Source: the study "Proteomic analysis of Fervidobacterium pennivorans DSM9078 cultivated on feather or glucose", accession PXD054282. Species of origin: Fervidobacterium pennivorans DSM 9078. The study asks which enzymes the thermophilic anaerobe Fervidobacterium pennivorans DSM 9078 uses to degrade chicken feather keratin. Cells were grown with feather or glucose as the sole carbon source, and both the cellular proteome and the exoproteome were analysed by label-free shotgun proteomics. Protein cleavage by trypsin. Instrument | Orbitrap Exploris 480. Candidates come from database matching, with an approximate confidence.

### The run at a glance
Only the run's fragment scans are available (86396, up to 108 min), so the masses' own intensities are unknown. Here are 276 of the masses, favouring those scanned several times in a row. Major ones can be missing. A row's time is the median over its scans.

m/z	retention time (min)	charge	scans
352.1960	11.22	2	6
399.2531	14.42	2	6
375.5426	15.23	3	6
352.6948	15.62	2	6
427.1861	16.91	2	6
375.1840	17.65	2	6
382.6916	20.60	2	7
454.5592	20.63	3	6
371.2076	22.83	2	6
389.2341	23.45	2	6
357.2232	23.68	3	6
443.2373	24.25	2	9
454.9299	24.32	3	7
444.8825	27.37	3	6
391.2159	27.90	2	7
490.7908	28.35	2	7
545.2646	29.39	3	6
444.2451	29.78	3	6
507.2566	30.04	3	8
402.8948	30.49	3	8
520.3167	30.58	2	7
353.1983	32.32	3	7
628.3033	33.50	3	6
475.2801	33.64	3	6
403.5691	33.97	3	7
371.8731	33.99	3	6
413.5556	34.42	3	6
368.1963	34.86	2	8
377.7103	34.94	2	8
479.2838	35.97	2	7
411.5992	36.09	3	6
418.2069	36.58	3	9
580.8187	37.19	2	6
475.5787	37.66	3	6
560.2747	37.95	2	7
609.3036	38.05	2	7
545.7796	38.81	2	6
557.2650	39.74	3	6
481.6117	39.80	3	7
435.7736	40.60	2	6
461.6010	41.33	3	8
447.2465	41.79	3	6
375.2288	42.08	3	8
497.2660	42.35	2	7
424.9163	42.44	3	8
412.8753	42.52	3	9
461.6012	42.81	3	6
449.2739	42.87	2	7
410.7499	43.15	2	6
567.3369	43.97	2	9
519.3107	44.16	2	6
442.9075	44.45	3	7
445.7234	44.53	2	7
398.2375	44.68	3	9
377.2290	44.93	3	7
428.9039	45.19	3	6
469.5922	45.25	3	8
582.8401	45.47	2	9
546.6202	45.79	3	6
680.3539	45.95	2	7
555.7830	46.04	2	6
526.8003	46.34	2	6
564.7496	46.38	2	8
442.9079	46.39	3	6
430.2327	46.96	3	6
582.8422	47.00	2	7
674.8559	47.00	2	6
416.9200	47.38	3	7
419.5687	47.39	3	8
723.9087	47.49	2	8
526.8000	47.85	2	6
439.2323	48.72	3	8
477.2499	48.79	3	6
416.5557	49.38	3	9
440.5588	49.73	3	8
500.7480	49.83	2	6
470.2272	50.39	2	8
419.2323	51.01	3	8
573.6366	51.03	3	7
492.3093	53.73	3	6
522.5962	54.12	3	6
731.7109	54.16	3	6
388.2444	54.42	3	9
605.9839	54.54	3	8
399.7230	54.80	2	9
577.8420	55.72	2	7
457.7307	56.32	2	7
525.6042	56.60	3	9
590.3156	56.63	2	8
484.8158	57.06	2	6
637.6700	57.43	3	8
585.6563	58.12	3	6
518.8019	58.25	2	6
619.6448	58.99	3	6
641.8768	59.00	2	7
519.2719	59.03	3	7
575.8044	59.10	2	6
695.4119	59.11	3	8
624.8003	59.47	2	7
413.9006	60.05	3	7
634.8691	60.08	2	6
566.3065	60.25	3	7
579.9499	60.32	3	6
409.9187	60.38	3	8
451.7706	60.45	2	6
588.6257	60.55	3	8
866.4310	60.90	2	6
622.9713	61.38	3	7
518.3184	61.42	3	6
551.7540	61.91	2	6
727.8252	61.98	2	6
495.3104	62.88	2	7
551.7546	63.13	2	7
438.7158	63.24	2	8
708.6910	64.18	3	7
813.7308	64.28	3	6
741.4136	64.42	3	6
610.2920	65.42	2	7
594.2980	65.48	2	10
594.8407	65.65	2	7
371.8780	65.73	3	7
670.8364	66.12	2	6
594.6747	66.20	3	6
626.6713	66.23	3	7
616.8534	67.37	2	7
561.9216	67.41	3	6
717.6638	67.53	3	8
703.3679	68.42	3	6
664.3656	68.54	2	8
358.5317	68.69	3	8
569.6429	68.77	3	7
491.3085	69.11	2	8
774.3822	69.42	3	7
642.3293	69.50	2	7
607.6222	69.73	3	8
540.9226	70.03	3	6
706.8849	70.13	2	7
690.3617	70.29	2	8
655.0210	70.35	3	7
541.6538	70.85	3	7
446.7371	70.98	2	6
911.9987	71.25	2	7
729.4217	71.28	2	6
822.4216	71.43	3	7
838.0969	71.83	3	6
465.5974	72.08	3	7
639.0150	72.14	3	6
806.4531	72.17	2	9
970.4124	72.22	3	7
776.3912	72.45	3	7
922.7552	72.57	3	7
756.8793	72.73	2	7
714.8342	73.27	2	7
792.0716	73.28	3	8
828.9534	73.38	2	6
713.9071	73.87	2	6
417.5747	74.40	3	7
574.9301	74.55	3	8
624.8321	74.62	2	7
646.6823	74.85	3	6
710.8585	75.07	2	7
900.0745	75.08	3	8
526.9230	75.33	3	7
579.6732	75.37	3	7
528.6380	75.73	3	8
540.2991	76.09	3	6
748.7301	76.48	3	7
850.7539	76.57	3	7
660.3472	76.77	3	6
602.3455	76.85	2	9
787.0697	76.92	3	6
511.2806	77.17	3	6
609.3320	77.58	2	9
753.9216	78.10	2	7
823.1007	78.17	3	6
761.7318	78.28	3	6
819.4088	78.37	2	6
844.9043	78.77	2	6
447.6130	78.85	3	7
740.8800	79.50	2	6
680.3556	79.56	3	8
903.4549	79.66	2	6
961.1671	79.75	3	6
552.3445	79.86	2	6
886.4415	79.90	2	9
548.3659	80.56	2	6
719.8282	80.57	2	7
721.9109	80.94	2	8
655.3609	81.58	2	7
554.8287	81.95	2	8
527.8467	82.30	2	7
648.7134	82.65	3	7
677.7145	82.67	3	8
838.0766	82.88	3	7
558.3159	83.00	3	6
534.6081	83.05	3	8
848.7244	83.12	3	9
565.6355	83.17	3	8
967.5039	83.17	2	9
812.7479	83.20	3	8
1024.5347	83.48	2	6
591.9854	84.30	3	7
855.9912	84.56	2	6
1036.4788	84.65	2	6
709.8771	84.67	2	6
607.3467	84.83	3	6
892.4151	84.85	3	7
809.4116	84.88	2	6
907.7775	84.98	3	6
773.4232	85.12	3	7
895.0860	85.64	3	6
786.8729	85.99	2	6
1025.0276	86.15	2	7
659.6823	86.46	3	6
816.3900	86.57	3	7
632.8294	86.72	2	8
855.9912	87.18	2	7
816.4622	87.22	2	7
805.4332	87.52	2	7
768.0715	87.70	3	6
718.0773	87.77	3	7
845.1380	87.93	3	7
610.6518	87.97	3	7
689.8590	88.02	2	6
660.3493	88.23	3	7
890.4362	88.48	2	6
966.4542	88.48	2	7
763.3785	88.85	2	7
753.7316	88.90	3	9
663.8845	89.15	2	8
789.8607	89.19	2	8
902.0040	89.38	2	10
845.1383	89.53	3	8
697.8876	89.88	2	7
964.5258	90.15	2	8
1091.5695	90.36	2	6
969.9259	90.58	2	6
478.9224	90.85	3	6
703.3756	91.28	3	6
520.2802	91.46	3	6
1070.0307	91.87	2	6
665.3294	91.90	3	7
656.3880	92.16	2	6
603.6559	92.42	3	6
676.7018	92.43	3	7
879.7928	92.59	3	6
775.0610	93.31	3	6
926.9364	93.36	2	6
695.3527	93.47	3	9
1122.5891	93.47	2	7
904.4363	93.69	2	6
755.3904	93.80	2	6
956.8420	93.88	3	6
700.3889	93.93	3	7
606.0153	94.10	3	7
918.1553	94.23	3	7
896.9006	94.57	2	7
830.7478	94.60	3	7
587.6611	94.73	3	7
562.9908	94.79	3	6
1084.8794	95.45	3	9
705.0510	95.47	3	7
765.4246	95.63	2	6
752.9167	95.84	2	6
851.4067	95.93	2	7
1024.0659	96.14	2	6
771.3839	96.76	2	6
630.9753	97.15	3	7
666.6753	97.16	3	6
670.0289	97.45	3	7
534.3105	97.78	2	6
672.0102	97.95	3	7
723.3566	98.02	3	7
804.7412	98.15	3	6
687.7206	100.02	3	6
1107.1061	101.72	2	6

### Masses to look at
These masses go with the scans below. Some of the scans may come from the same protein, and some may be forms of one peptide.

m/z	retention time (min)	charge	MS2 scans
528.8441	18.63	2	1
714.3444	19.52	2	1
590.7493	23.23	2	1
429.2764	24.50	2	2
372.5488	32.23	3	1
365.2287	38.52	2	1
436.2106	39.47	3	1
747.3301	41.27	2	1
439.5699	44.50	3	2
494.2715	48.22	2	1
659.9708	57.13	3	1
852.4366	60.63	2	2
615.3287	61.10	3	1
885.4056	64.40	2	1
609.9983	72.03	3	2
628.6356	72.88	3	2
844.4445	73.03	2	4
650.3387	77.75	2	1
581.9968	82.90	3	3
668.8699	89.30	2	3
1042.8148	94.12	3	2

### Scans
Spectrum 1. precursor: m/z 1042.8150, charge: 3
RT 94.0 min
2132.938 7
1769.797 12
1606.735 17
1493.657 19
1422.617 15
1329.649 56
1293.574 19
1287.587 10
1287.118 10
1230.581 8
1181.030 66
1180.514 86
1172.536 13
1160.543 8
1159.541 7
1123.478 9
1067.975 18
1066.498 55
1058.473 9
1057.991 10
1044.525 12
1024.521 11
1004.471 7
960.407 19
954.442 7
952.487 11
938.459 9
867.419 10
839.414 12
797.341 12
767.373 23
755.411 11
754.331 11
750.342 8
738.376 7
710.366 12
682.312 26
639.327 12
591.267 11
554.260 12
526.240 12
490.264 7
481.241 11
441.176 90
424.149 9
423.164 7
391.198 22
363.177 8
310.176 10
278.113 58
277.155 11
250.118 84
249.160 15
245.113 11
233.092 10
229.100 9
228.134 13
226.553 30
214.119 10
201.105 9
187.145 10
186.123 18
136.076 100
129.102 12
Suggested sequence: NYYINVPMPGAHYLAELGYYDSNGNYK
How sure: 99%
Peak annotations: immonium Y = 136.076, b3 = 441.176, a2 = 250.118, b2 = 278.113, y19++ = 1066.498, y6 = 682.312, b6 = 767.373, YIN internal = 391.198, y11 = 1293.574, y8 = 960.407, y13 = 1493.657, NV-CO internal = 186.123, y14 = 1606.735, y12 = 1422.617, YI-CO internal = 249.160, IN internal = 228.134, b4 = 554.260, y7 = 797.341, PGAHYL internal = 639.327, y1-H2O = 129.102, y15 = 1769.797, PGAHY internal = 526.240, PMPGAH internal = 591.267, YI internal = 277.155, y4 = 481.241, y2 = 310.176, NV internal = 214.119, y9 = 1123.478, b3-NH3 = 424.149, PM-CO internal = 201.105, PM internal = 229.100, PGAH internal = 363.177, b6-NH3 = 750.342, b3-H2O = 423.164, YINV internal = 490.264

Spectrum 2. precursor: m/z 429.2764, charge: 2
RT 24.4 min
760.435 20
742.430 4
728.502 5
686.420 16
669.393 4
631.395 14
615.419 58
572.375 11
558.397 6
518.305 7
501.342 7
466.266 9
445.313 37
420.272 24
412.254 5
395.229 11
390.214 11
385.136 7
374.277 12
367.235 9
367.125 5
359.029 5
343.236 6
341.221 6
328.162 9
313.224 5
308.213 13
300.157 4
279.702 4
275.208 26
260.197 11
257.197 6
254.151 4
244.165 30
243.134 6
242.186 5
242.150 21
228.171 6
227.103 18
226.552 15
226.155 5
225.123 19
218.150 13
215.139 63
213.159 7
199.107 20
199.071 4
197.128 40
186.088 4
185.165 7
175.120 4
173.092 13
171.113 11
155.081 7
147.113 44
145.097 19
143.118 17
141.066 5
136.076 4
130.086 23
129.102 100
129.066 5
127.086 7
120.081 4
Suggested sequence: ELGLAVKK
How sure: 99%
Peak annotations: y1-H2O = 129.102, a2 = 215.139, y6 = 615.419, y1 = 147.113, y4 = 445.313, y2 = 275.208, precursor-H2O++ = 420.272, y1-NH3 = 130.086, GLA internal = 242.150, b2-H2O = 225.123, y6++ = 308.213, y3 = 374.277, b4-H2O = 395.229, b5-H2O = 466.266, y5 = 558.397, y2-H2O = 257.197, GLAV internal = 341.221, b2 = 243.134, y7 = 728.502, y5++ = 279.702, b3 = 300.157
Likely interfering peptide: PELKGWK, charge 2, m/z 429.25; its peaks: b2 = 227.103, y3 = 390.214, y4 = 518.305, y5 = 631.395, y6 = 760.435

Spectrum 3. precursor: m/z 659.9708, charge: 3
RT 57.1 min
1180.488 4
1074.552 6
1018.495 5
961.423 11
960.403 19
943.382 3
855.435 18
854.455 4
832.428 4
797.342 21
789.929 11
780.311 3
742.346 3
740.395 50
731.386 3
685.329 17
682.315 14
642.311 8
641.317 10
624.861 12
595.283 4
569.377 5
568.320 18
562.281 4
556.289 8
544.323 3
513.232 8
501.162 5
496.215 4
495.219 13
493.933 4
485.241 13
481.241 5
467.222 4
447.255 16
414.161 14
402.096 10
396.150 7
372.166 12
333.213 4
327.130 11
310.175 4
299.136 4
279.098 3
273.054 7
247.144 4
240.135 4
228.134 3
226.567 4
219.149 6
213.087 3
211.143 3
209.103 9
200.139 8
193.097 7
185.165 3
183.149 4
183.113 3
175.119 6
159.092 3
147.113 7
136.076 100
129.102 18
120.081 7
Against scan 1, this peptide measures about 1148.53 Da lighter. Recurring here: scan 1's y2, y4, y6, y7 and y8.
Suggested sequence: AHYLAELGYYDSNGNYK
How sure: 99%
Peak annotations: immonium Y = 136.076, y7 = 797.342, y8 = 960.403, b8 = 855.435, y1-H2O = 129.102, b6 = 685.329, y6 = 682.315, b3 = 372.166, b2 = 209.103, b5 = 556.289, y1 = 147.113, b9 = 1018.495, y4 = 481.241, y5 = 595.283, y10 = 1180.488, y2 = 310.175, y8-NH3 = 943.382, YD internal = 279.098, y7-NH3 = 780.311

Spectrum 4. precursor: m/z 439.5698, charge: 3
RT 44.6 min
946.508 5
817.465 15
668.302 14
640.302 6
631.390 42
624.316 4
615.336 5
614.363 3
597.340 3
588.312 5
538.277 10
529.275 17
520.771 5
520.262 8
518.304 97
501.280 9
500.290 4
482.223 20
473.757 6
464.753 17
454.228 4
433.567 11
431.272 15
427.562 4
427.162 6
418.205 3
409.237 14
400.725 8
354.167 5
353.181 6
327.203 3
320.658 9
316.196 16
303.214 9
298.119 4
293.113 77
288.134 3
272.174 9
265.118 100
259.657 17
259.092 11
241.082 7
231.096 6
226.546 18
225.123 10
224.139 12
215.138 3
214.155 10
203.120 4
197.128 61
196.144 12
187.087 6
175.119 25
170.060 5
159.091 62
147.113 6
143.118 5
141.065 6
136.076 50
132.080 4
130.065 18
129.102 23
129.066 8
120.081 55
Suggested sequence: QLEEWLSQKR
How sure: 99%
Peak annotations: y4 = 518.304, immonium W = 159.091, y5 = 631.390, y1 = 175.119, b4-H2O = 482.223, y7-H2O++ = 464.753, y8-H2O++ = 529.275, y4++ = 259.657, y5++ = 316.196, y6 = 817.465, y3 = 431.272, y6++ = 409.237, b5-H2O = 668.302, b2-H2O = 224.139, EE internal = 259.092, precursor-H2O+++ = 433.567, y8++ = 538.277, b2-NH3 = 225.123, a2 = 214.155, y2 = 303.214, y4-NH3 = 501.280, y6-NH3++ = 400.725, EE-H2O internal = 241.082, EE-CO internal = 231.096, b3-H2O = 353.181, y7++ = 473.757, b3-NH3 = 354.167, y7 = 946.508, y4-H2O = 500.290, y5-NH3 = 614.363

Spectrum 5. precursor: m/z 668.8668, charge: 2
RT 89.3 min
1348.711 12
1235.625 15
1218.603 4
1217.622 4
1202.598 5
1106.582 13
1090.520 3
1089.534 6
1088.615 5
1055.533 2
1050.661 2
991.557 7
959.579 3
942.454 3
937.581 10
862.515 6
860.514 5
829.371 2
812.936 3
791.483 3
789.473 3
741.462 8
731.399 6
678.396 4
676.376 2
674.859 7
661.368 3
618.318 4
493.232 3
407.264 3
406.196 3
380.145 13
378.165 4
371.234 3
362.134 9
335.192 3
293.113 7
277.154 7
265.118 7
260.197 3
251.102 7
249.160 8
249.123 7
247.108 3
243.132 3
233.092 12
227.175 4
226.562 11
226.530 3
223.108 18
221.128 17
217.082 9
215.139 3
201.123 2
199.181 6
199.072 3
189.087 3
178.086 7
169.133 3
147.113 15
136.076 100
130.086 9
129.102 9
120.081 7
Suggested sequence: TFEVAIDILSTK
How sure: 85%
Next best: something else - 15%
Peak annotations: a2 = 221.128, y1 = 147.113, y1-H2O = 129.102, y1-NH3 = 130.086, immonium F = 120.081, b2 = 249.123, y10 = 1088.615, y8 = 860.514, b3 = 378.165, y7 = 789.473, y3 = 335.192, y9 = 959.579

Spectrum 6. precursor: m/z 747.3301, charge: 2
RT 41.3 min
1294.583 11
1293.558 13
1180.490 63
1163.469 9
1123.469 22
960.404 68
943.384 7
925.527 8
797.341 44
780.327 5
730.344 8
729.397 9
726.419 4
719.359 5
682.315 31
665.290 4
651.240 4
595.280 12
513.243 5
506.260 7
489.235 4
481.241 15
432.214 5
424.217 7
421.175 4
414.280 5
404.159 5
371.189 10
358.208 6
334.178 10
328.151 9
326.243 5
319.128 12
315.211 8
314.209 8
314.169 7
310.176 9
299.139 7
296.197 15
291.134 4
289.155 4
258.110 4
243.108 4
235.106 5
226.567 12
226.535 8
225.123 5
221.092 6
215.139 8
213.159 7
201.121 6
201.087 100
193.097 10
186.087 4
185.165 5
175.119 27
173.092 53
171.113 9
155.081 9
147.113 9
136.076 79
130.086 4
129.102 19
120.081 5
Against scan 3, the neutral mass is about 484.24 Da lighter. Shared peaks include that scan's y1, y2, y4, y5, y6, y7, y8 and y10. Shifted by that mass: scan 3's b6 to 201.087 (b2 here), b8 to 371.189 (b4 here).
Suggested sequence: AELGYYDSNGNYK
How sure: 99%
Peak annotations: b2 = 201.087, immonium Y = 136.076, y8 = 960.404, y10 = 1180.490, a2 = 173.092, y7 = 797.341, y6 = 682.315, y9 = 1123.469, y1-H2O = 129.102, y4 = 481.241, y5 = 595.280, b4 = 371.189, LGY internal = 334.178, GY-CO internal = 193.097, y2 = 310.176, y1 = 147.113, LG internal = 171.113, y10-NH3 = 1163.469, b3 = 314.169, y3 = 424.217, y8-NH3 = 943.384, GY internal = 221.092, y6-NH3 = 665.290, y1-NH3 = 130.086

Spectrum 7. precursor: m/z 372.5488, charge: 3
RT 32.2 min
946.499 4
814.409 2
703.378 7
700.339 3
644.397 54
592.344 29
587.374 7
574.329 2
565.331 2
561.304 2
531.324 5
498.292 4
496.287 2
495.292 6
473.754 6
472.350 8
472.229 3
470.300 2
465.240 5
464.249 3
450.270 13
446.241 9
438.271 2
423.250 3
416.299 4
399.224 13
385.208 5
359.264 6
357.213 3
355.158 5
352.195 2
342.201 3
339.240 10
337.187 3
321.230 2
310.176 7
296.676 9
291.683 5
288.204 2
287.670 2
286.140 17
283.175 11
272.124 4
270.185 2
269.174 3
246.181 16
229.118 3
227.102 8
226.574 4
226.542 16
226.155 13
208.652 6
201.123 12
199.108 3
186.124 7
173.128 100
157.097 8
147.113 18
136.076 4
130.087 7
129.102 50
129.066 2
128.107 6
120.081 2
Suggested sequence: ERWLDLRK
How sure: 55%
Next best: GKPYFYLVK via the M+1 peak - 20%; something else - 25%
Peak annotations for the first candidate: y1-H2O = 129.102, y1 = 147.113, y1-NH3 = 130.087, y3++ = 208.652, y4 = 531.324, y3 = 416.299, b3 = 472.229, b5 = 700.339
Likely interfering peptide: VGDIIVK, charge 2, m/z 372.24; its peaks: b2 = 157.097, y2 = 246.181, b3 = 272.124, y3 = 359.264, b4 = 385.208, y4 = 472.350, b5 = 498.292, y5 = 587.374, y6 = 644.397

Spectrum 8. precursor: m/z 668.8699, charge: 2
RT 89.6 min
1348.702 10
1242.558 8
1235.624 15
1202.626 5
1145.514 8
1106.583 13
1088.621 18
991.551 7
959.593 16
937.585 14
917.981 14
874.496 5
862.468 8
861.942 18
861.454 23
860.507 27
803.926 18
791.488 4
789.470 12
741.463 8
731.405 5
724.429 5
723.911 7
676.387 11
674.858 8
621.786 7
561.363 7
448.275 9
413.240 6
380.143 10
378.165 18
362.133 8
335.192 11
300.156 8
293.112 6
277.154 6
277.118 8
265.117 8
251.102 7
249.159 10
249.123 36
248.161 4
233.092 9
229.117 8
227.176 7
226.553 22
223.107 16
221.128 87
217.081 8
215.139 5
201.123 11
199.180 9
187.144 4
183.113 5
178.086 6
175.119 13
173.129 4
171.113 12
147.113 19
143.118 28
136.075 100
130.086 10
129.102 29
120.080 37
The same precursor as scan 5 and at about the same time. The peaks in common include scan 5's b2, b3, y1, y3, y7, y8 and y10.
Suggested sequence: TFEVAIDILSTK
How sure: 99%
Peak annotations: a2 = 221.128, immonium F = 120.080, b2 = 249.123, y1-H2O = 129.102, y8 = 860.507, y1 = 147.113, y10 = 1088.621, b3 = 378.165, y7 = 789.470, y6 = 676.387, y3 = 335.192, y1-NH3 = 130.086, y4 = 448.275, EVA internal = 300.156, y5 = 561.363, EVAI internal = 413.240, y2 = 248.161
Likely interfering peptide: YSEYLLEDEAIRDFIK, charge 3, m/z 668.67; its peaks: b2 = 251.102, b3 = 380.143, y8 = 991.551, y9 = 1106.583, y10 = 1235.624, y11 = 1348.702

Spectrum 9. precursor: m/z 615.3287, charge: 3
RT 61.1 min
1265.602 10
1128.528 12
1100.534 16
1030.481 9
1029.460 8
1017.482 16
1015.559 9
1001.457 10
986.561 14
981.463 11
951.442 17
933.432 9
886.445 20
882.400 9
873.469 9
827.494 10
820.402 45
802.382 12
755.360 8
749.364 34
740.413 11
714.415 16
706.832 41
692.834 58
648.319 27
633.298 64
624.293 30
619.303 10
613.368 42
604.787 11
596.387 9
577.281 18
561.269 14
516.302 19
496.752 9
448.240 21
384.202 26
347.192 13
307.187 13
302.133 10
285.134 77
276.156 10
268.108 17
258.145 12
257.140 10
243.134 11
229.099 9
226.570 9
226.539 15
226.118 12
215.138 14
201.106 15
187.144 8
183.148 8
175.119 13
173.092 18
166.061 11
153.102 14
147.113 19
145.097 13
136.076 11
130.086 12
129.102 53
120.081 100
Suggested sequence: RIVM[Oxidation]PSEGMLTPIVER
How sure: 90%
Peak annotations: y5 = 613.368, b8 = 886.445, b9 = 1017.482, y6 = 714.415, y1 = 175.119, y5++ = 307.187, y7 = 827.494, y9 = 1015.559

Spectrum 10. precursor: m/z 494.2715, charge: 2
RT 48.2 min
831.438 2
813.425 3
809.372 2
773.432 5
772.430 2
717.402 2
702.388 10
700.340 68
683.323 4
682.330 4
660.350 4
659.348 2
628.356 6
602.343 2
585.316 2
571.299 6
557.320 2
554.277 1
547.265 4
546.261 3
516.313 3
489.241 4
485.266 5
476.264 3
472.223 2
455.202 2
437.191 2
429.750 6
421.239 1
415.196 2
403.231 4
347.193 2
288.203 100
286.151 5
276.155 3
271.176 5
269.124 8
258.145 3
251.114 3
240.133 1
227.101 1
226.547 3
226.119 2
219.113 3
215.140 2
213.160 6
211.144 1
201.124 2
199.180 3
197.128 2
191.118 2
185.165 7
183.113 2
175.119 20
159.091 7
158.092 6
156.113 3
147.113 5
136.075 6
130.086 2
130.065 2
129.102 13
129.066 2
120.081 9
Suggested sequence: ERWLDLR
How sure: 99%
Peak annotations: y2 = 288.203, b5 = 700.340, y1 = 175.119, y5 = 702.388, b2-NH3 = 269.124, immonium W = 159.091, y1-NH3 = 158.092, y6++ = 429.750, RWLD internal = 571.299, b2 = 286.151, precursor-H2O++ = 485.266, y2-NH3 = 271.176, b5-H2O = 682.330, y3 = 403.231, y4 = 516.313, b6 = 813.425, b4 = 585.316, b3-NH3 = 455.202, a4 = 557.320, WLD internal = 415.196, y6-NH3++ = 421.239

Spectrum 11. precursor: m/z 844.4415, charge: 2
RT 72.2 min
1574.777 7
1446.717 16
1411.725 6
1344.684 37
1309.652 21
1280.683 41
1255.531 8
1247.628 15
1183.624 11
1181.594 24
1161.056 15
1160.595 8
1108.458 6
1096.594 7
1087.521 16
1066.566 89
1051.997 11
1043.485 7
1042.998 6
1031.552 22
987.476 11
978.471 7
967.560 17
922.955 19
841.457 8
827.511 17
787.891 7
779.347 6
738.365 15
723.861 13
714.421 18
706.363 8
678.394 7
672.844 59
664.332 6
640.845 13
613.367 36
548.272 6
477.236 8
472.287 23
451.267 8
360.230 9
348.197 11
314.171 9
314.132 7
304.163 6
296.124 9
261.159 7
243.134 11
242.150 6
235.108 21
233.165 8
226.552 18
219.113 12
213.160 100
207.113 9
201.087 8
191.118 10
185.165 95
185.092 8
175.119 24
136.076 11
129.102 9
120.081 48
Against scan 9, the neutral mass is about 156.10 Da lighter. The peaks in common include scan 9's y1, y5 and y6.
Suggested sequence: IVMPSEGM[Oxidation]LTPIVER
How sure: 99%
Peak annotations: b2 = 213.160, a2 = 185.165, y12++ = 672.844, y12-CH4SO = 1280.683, y12 = 1344.684, y5 = 613.367, y1 = 175.119, y9 = 1031.552, y6 = 714.421, y9-CH4SO = 967.560, y13++ = 738.365, y11 = 1247.628, y12-CH4SO++ = 640.845, y11-CH4SO = 1183.624, PSE-H2O internal = 296.124, y10 = 1160.595, y13-CH4SO++ = 706.363, PS internal = 185.092, PSE internal = 314.132, y10-CH4SO = 1096.594, y14++ = 787.891, y14 = 1574.777, y2 = 304.163, y12-NH3++ = 664.332, y13-CH4SO = 1411.725

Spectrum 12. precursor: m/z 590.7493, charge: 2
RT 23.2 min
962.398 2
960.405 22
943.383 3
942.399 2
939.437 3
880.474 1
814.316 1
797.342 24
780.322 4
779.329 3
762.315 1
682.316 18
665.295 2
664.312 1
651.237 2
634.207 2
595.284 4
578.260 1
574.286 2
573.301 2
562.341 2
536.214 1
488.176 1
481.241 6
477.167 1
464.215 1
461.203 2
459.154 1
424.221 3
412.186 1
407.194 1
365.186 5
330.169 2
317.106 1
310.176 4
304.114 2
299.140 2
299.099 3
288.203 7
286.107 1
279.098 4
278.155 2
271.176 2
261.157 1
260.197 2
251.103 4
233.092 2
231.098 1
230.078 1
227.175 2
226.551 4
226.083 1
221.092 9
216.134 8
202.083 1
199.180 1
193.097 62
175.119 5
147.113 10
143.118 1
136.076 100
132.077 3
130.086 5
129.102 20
Against scan 6, the neutral mass is about 313.16 Da lighter. The peaks in common include that scan's y1, y2, y3, y4, y5, y6, y7 and y8.
Suggested sequence: GYYDSNGNYK
How sure: 99%
Peak annotations: immonium Y = 136.076, a2 = 193.097, y7 = 797.342, y8 = 960.405, y1-H2O = 129.102, y6 = 682.316, y1 = 147.113, b2 = 221.092, y4 = 481.241, y1-NH3 = 130.086, y2 = 310.176, YD internal = 279.098, y5 = 595.284, YD-CO internal = 251.103, y7-NH3 = 780.322, y7-H2O = 779.329, y8-NH3 = 943.383, y3 = 424.221, y6-NH3 = 665.295, y8-H2O = 942.399, y4-NH3 = 464.215, y3-NH3 = 407.194, SN internal = 202.083, y5-NH3 = 578.260

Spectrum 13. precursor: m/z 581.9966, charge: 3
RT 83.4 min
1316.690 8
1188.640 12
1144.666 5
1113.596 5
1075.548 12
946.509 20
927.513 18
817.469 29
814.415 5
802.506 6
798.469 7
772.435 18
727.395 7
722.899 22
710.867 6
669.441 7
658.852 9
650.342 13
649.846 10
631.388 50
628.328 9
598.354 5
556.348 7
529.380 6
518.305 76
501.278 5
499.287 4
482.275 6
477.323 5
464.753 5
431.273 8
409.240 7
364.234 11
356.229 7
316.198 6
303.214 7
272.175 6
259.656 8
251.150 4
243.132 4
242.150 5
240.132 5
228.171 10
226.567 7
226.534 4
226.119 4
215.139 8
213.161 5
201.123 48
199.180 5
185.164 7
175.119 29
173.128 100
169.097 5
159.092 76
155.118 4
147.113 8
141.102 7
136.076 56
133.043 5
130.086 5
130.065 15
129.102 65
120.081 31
Relative to scan 4, this peptide measures about 427.28 Da heavier. Recurring here: scan 4's y3, y4, y4++, y5, y5++, y6, y6++ and y7.
Suggested sequence: SIVKQLEEWLSQKR
How sure: 99%
Peak annotations: a2 = 173.128, y4 = 518.305, immonium W = 159.092, y5 = 631.388, b2 = 201.123, y6 = 817.469, y1 = 175.119, y11++ = 722.899, y7 = 946.509, y12++ = 772.435, b8 = 927.513, y10-NH3++ = 650.342, y9 = 1188.640, y8 = 1075.548, VK internal = 228.171, y10-H2O++ = 649.846, y10++ = 658.852, y3 = 431.273, y4++ = 259.656, y10 = 1316.690, LE-CO internal = 215.139, y6++ = 409.240, b7 = 798.469, y2 = 303.214, IV-CO internal = 185.164, VKQ internal = 356.229, b5 = 556.348, y5++ = 316.198, y4-NH3 = 501.278, b9 = 1113.596, IV internal = 213.161, QL internal = 242.150, y7-H2O++ = 464.753, KQLE internal = 499.287, LE internal = 243.132

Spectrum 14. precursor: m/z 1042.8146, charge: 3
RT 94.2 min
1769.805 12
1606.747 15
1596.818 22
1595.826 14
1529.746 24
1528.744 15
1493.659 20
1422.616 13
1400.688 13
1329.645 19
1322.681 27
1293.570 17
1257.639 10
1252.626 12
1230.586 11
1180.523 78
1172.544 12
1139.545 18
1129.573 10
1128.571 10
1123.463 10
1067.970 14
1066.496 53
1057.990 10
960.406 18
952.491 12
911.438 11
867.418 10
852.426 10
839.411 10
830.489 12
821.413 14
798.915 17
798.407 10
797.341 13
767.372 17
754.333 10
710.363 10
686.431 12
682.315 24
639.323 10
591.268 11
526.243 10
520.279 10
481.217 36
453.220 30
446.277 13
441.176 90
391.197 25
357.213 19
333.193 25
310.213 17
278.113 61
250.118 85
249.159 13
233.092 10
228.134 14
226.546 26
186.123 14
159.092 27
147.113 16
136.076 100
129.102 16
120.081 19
The same precursor as scan 1 and at about the same time. The peaks in common include scan 1's y8, y9, y11, y12, y13, y14, y15 and y19++.
Suggested sequence: NYYINVPMPGAHYLAELGYYDSNGNYK
How sure: 99%
Peak annotations: immonium Y = 136.076, b3 = 441.176, a2 = 250.118, y21++ = 1180.523, b2 = 278.113, y19++ = 1066.496, YIN internal = 391.197, y6 = 682.315, y13 = 1493.659, y8 = 960.406, y11 = 1293.570, b6 = 767.372, y1-H2O = 129.102, y1 = 147.113, y14 = 1606.747, IN internal = 228.134, y12 = 1422.616, y7 = 797.341, y15 = 1769.805, PMPGAH internal = 591.268, PGAHYL internal = 639.323, y9 = 1123.463, PGAHY internal = 526.243

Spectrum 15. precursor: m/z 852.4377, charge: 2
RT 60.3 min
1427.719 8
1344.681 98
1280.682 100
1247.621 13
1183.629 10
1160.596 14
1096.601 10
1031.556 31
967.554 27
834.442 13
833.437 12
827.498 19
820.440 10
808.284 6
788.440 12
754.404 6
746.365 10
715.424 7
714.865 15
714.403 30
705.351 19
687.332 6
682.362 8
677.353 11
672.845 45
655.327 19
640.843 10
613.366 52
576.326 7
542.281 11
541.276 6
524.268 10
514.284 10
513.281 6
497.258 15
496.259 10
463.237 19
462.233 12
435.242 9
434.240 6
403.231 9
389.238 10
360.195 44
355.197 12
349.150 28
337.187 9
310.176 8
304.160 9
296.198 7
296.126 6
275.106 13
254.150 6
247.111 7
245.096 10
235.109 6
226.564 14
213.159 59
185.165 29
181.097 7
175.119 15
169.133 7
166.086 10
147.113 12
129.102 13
Against scan 11, the neutral mass is about 15.99 Da heavier. Recurring here: that scan's y1, y2, y5, y9, y10, y11, y12 and y12++. Moved by the same mass, divided by the ion's charge: that scan's y13++ to 746.365.
Suggested sequence: IVM[Oxidation]PSEGM[Oxidation]LTPIVER
How sure: 99%
Peak annotations: y12-CH4SO = 1280.682, y12 = 1344.681, b2 = 213.159, y5 = 613.366, y12++ = 672.845, b3 = 360.195, y9 = 1031.556, a2 = 185.165, y9-CH4SO = 967.554, y7 = 827.498, y1 = 175.119, y10 = 1160.596, y11 = 1247.621, M[Oxidation]P internal = 245.096, y13++ = 746.365, y12-CH4SO++ = 640.843, y11-CH4SO = 1183.629, precursor-CH4SO++ = 820.440, y10-CH4SO = 1096.601, y2 = 304.160, y3 = 403.231, y13-CH4SO = 1427.719, VM[Oxidation] internal = 247.111, b3-CH4SO = 296.198

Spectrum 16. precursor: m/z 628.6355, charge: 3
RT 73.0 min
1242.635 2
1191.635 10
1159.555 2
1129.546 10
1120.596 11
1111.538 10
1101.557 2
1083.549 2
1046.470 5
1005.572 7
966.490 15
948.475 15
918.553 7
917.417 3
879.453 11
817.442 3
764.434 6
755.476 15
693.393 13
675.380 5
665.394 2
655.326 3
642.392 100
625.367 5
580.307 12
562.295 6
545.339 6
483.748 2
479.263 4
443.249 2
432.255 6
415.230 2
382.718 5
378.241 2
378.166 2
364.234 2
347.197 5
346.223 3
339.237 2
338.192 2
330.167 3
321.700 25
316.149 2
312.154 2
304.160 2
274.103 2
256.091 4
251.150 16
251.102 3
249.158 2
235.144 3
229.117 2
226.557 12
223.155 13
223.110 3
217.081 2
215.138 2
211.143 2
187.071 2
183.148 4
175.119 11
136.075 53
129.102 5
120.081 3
Suggested sequence: VYDVTFIEFDGTNAHR
How sure: 90%
Peak annotations: immonium Y = 136.075, y1 = 175.119, y9 = 1046.470, a2 = 235.144, y8 = 917.417, y6 = 655.326, immonium F = 120.081, b3 = 378.166, y10 = 1159.555
Likely interfering peptide: HLLDTIADSYIPLKER, charge 3, m/z 628.68; its peaks: b2 = 251.150, y2 = 304.160, b3 = 364.234, y3 = 432.255, b4 = 479.263, y4 = 545.339, b5 = 580.307, y5 = 642.392, b6 = 693.393, y6 = 755.476, b7 = 764.434, b8 = 879.453, b9 = 966.490, y8 = 1005.572, y9 = 1120.596, b10 = 1129.546, y10 = 1191.635, b11 = 1242.635

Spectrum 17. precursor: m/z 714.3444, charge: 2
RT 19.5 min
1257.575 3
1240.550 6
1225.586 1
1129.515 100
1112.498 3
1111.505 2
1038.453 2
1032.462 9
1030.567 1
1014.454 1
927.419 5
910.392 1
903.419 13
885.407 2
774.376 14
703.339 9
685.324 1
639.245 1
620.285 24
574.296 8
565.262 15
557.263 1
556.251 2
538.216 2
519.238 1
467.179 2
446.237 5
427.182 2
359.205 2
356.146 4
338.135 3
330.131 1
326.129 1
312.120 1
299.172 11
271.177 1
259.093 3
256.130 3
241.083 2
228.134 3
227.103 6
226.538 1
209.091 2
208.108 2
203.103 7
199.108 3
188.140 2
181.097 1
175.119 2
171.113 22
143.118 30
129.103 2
Suggested sequence: AVQPEEAEQSRPS
How sure: 99%
Peak annotations: y10 = 1129.515, a2 = 143.118, y11-H2O++ = 620.285, b2 = 171.113, y10++ = 565.262, y7 = 774.376, y8 = 903.419, b3 = 299.172, y9 = 1032.462, y6 = 703.339, y5 = 574.296, y2 = 203.103, y11-NH3 = 1240.550, PE internal = 227.103, y4 = 446.237, PEE internal = 356.146, PE-CO internal = 199.108, y11 = 1257.575, EE internal = 259.093, VQ internal = 228.134, PEE-H2O internal = 338.135, y10-NH3 = 1112.498, PE-H2O internal = 209.091, y10-H2O++ = 556.251, y3 = 359.205, y10-H2O = 1111.505, y8-H2O = 885.407, EE-H2O internal = 241.083, PEEA internal = 427.182, b11 = 1225.586, y6-H2O = 685.324, EEA internal = 330.131, EEA-H2O internal = 312.120, a3 = 271.177, y9-H2O = 1014.454

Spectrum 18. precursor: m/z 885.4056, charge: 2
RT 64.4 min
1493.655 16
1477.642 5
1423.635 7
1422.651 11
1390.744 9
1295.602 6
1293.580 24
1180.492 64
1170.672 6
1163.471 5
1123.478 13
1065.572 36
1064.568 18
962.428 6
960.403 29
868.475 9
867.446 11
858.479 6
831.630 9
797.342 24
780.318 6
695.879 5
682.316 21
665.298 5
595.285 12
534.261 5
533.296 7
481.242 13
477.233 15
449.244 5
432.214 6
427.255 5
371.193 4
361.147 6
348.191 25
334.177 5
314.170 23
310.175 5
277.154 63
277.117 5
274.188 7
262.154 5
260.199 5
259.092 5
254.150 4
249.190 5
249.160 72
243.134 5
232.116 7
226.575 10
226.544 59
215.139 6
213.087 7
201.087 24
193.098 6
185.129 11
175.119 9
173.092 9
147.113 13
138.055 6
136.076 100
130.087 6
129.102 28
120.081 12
Relative to scan 3, this peptide measures about 208.09 Da lighter. The peaks in common include that scan's y1, y2, y4, y5, y6, y7, y8 and y10. Shifted by that mass: that scan's b5 to 348.191 (b3 here), b6 to 477.233 (b4 here).
Suggested sequence: YLAELGYYDSNGNYK
How sure: 99%
Peak annotations: immonium Y = 136.076, a2 = 249.160, y10 = 1180.492, b2 = 277.154, y8 = 960.403, y1-H2O = 129.102, b3 = 348.191, y11 = 1293.580, y7 = 797.342, AE internal = 201.087, LAE internal = 314.170, y6 = 682.316, y13 = 1493.655, b4 = 477.233, y9 = 1123.478, y1 = 147.113, y4 = 481.242, y5 = 595.285, LA internal = 185.129, AE-CO internal = 173.092, EL-CO internal = 215.139, y1-NH3 = 130.087, y7-NH3 = 780.318, y6-NH3 = 665.298, EL internal = 243.134, LAEL internal = 427.255, y10-NH3 = 1163.471, LGY internal = 334.177, y2 = 310.175, AELG internal = 371.193

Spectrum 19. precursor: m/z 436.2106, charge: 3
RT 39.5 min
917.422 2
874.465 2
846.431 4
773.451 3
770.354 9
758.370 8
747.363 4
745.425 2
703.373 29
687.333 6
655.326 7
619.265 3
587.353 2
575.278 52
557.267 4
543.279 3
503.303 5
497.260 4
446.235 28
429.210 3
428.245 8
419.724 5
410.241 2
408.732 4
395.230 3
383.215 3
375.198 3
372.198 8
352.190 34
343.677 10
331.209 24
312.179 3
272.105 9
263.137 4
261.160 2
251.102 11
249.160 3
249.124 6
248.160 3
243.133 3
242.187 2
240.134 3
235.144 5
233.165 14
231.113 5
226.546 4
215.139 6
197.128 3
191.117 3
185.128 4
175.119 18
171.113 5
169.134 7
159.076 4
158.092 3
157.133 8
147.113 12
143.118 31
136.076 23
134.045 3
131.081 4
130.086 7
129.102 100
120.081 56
Relative to scan 16, this peptide measures about 577.27 Da lighter. Recurring here: scan 16's y1, y6 and y8.
Suggested sequence: FIEFDGTNAHR
How sure: 95%
Peak annotations: immonium F = 120.081, y1 = 175.119, a2 = 233.165, y7 = 770.354, y6 = 655.326, y4 = 497.260, y2 = 312.179, y3 = 383.215, y1-NH3 = 158.092, b2 = 261.160, y8 = 917.422

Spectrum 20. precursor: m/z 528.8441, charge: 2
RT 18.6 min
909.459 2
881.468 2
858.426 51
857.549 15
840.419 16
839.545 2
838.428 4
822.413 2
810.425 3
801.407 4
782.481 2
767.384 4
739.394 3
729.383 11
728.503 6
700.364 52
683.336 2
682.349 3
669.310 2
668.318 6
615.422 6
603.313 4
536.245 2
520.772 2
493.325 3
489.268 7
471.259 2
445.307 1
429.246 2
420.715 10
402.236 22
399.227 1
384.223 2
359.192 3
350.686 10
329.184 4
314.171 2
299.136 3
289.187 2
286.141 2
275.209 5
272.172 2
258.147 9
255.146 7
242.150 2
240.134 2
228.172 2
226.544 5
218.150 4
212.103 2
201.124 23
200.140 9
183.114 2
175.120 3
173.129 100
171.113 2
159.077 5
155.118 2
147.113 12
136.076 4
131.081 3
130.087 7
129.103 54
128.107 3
Compared with scan 2, this peptide measures about 199.14 Da heavier. Recurring here: scan 2's y1, y2, y6 and y7.
Suggested sequence: AKELGLAVKK
How sure: 90%
Peak annotations: y1-H2O = 129.103, y8 = 857.549, y1 = 147.113, b2 = 200.140, y1-NH3 = 130.087, y6 = 615.422, y7 = 728.503, y2 = 275.209, b3 = 329.184, y9++ = 493.325, y8-H2O = 839.545, b2-NH3 = 183.114, b8 = 782.481
Likely interfering peptide: SIGTPNSPGTK, charge 2, m/z 529.78; its peaks: b2 = 201.124, b3 = 258.147, b4 = 359.192, y4 = 402.236, y5 = 489.268, y6 = 603.313, y7 = 700.364

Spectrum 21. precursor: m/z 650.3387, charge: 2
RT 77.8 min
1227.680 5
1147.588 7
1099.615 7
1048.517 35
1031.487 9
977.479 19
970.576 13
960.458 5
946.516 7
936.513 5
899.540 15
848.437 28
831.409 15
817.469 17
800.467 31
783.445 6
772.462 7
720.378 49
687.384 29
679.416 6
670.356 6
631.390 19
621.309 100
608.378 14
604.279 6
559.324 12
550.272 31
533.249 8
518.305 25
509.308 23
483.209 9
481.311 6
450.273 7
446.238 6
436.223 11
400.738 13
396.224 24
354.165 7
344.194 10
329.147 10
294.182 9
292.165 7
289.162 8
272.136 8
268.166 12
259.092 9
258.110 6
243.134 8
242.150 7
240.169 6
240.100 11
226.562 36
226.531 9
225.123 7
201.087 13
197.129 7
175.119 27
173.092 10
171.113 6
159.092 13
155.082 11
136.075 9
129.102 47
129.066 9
Relative to scan 4, the neutral mass is about 17.02 Da lighter. The peaks in common include scan 4's y1, y4, y5, y6 and y7.
Suggested sequence: [Gln->pyro-Glu]-QLEEWLSQKR
How sure: 90%
Peak annotations: y1 = 175.119, y4 = 518.305, y5 = 631.390, y6 = 817.469, immonium W = 159.092, b4 = 483.209, a2 = 197.129, b2 = 225.123, b3 = 354.165, y7 = 946.516
Likely interfering peptide: KYPGIQLVAEQVANFNR, charge 3, m/z 649.69; its peaks: y2 = 289.162, b2 = 292.165, b4 = 446.238, y4 = 550.272, b5 = 559.324, y5 = 621.309, b6 = 687.384, y6 = 720.378, b7 = 800.467, y7 = 848.437, b8 = 899.540, b9 = 970.576, y8 = 977.479, y9 = 1048.517, b10 = 1099.615, y10 = 1147.588, b11 = 1227.680

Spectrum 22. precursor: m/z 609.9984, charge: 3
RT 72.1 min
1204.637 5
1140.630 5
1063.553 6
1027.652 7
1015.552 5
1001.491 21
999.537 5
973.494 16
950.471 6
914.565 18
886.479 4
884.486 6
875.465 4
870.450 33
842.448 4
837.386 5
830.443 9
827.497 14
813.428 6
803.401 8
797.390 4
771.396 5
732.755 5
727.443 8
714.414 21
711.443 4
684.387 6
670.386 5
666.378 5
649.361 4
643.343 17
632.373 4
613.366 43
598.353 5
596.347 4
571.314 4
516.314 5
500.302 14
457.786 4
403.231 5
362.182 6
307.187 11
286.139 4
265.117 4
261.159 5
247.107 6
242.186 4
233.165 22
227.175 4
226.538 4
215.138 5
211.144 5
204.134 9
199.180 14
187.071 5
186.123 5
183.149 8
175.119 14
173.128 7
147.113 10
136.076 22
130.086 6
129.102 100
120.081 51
Against scan 9, the neutral mass is about 15.99 Da lighter. Shared peaks include that scan's y1, y5, y5++, y6, y7 and y9. Shifted by that mass: that scan's b8 to 870.450, b9 to 1001.491.
Suggested sequence: RIVMPSEGMLTPIVER
How sure: 99%
Peak annotations: y5 = 613.366, b8 = 870.450, y6 = 714.414, b9 = 1001.491, a9 = 973.494, y7 = 827.497, b4 = 500.302, y1 = 175.119, y5++ = 307.187, b6 = 684.387, b7 = 813.428, y3 = 403.231, y4 = 516.314, y9 = 1015.552, b6-H2O = 666.378, y14-NH3++ = 771.396

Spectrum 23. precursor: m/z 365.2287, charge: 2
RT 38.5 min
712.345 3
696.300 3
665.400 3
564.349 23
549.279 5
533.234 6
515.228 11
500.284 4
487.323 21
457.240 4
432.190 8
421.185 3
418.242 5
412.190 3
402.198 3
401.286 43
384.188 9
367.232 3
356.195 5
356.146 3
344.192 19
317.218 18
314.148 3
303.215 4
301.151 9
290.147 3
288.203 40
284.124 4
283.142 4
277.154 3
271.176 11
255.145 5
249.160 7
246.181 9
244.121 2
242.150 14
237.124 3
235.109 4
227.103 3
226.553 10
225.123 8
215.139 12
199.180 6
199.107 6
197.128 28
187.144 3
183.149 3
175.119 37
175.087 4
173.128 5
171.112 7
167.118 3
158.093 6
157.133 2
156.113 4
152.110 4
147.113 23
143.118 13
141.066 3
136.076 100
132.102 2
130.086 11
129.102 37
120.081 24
Against scan 2, this peptide measures about 128.10 Da lighter. Shared peaks include that scan's y1. Shifted by that mass: scan 2's y3 to 246.181 (y2 here), y4 to 317.218 (y3 here), y6 to 487.323 (y5 here).
Suggested sequence: ELGLAVK
How sure: 60%
Next best: something else - 40%
Peak annotations: y1-H2O = 129.102, y1 = 147.113, y5 = 487.323, y3 = 317.218, a2 = 215.139, y1-NH3 = 130.086, y2 = 246.181, b2-H2O = 225.123

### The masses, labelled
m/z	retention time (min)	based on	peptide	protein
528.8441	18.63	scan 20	AKELGLAVKK	DUF4912 domain-containing protein (H9UCQ0)
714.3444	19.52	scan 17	AVQPEEAEQSRPS	DUF4912 domain-containing protein (H9UCQ0)
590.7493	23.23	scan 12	GYYDSNGNYK	DUF4912 domain-containing protein (H9UCQ0)
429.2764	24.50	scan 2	ELGLAVKK	DUF4912 domain-containing protein (H9UCQ0)
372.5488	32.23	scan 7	ERWLDLRK (uncertain)	DUF4912 domain-containing protein (H9UCQ0), if the peptide is right
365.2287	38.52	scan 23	ELGLAVK (uncertain)	DUF4912 domain-containing protein (H9UCQ0), if the peptide is right
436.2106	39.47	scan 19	FIEFDGTNAHR	DUF4912 domain-containing protein (H9UCQ0)
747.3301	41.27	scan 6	AELGYYDSNGNYK	DUF4912 domain-containing protein (H9UCQ0)
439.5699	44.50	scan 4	QLEEWLSQKR	DUF4912 domain-containing protein (H9UCQ0)
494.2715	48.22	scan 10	ERWLDLR	DUF4912 domain-containing protein (H9UCQ0)
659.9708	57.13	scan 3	AHYLAELGYYDSNGNYK	DUF4912 domain-containing protein (H9UCQ0)
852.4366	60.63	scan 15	IVM[Oxidation]PSEGM[Oxidation]LTPIVER	DUF4912 domain-containing protein (H9UCQ0)
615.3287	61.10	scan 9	RIVM[Oxidation]PSEGMLTPIVER	DUF4912 domain-containing protein (H9UCQ0)
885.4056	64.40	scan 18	YLAELGYYDSNGNYK	DUF4912 domain-containing protein (H9UCQ0)
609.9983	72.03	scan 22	RIVMPSEGMLTPIVER	DUF4912 domain-containing protein (H9UCQ0)
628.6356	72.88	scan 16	VYDVTFIEFDGTNAHR	DUF4912 domain-containing protein (H9UCQ0)
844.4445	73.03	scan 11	IVMPSEGM[Oxidation]LTPIVER	DUF4912 domain-containing protein (H9UCQ0)
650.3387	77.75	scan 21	[Gln->pyro-Glu]-QLEEWLSQKR	DUF4912 domain-containing protein (H9UCQ0)
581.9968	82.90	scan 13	SIVKQLEEWLSQKR	DUF4912 domain-containing protein (H9UCQ0)
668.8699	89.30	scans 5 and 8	TFEVAIDILSTK	DUF4912 domain-containing protein (H9UCQ0)
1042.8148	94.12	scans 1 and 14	NYYINVPMPGAHYLAELGYYDSNGNYK	DUF4912 domain-containing protein (H9UCQ0)

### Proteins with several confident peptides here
- Scans 1, 2, 3, 4, 5, 6, 8, 9, 10, 11, 12, 13, 14, 15, 16, 17, 18, 19, 20, 21 and 22: 16 peptides of DUF4912 domain-containing protein (Ferpe_1205, H9UCQ0). These scans cover residues 2-15, 24-33, 53-65, 132-186, 207-213 and 217-232 of its 262 residues. Scans 7 and 23 may belong here too.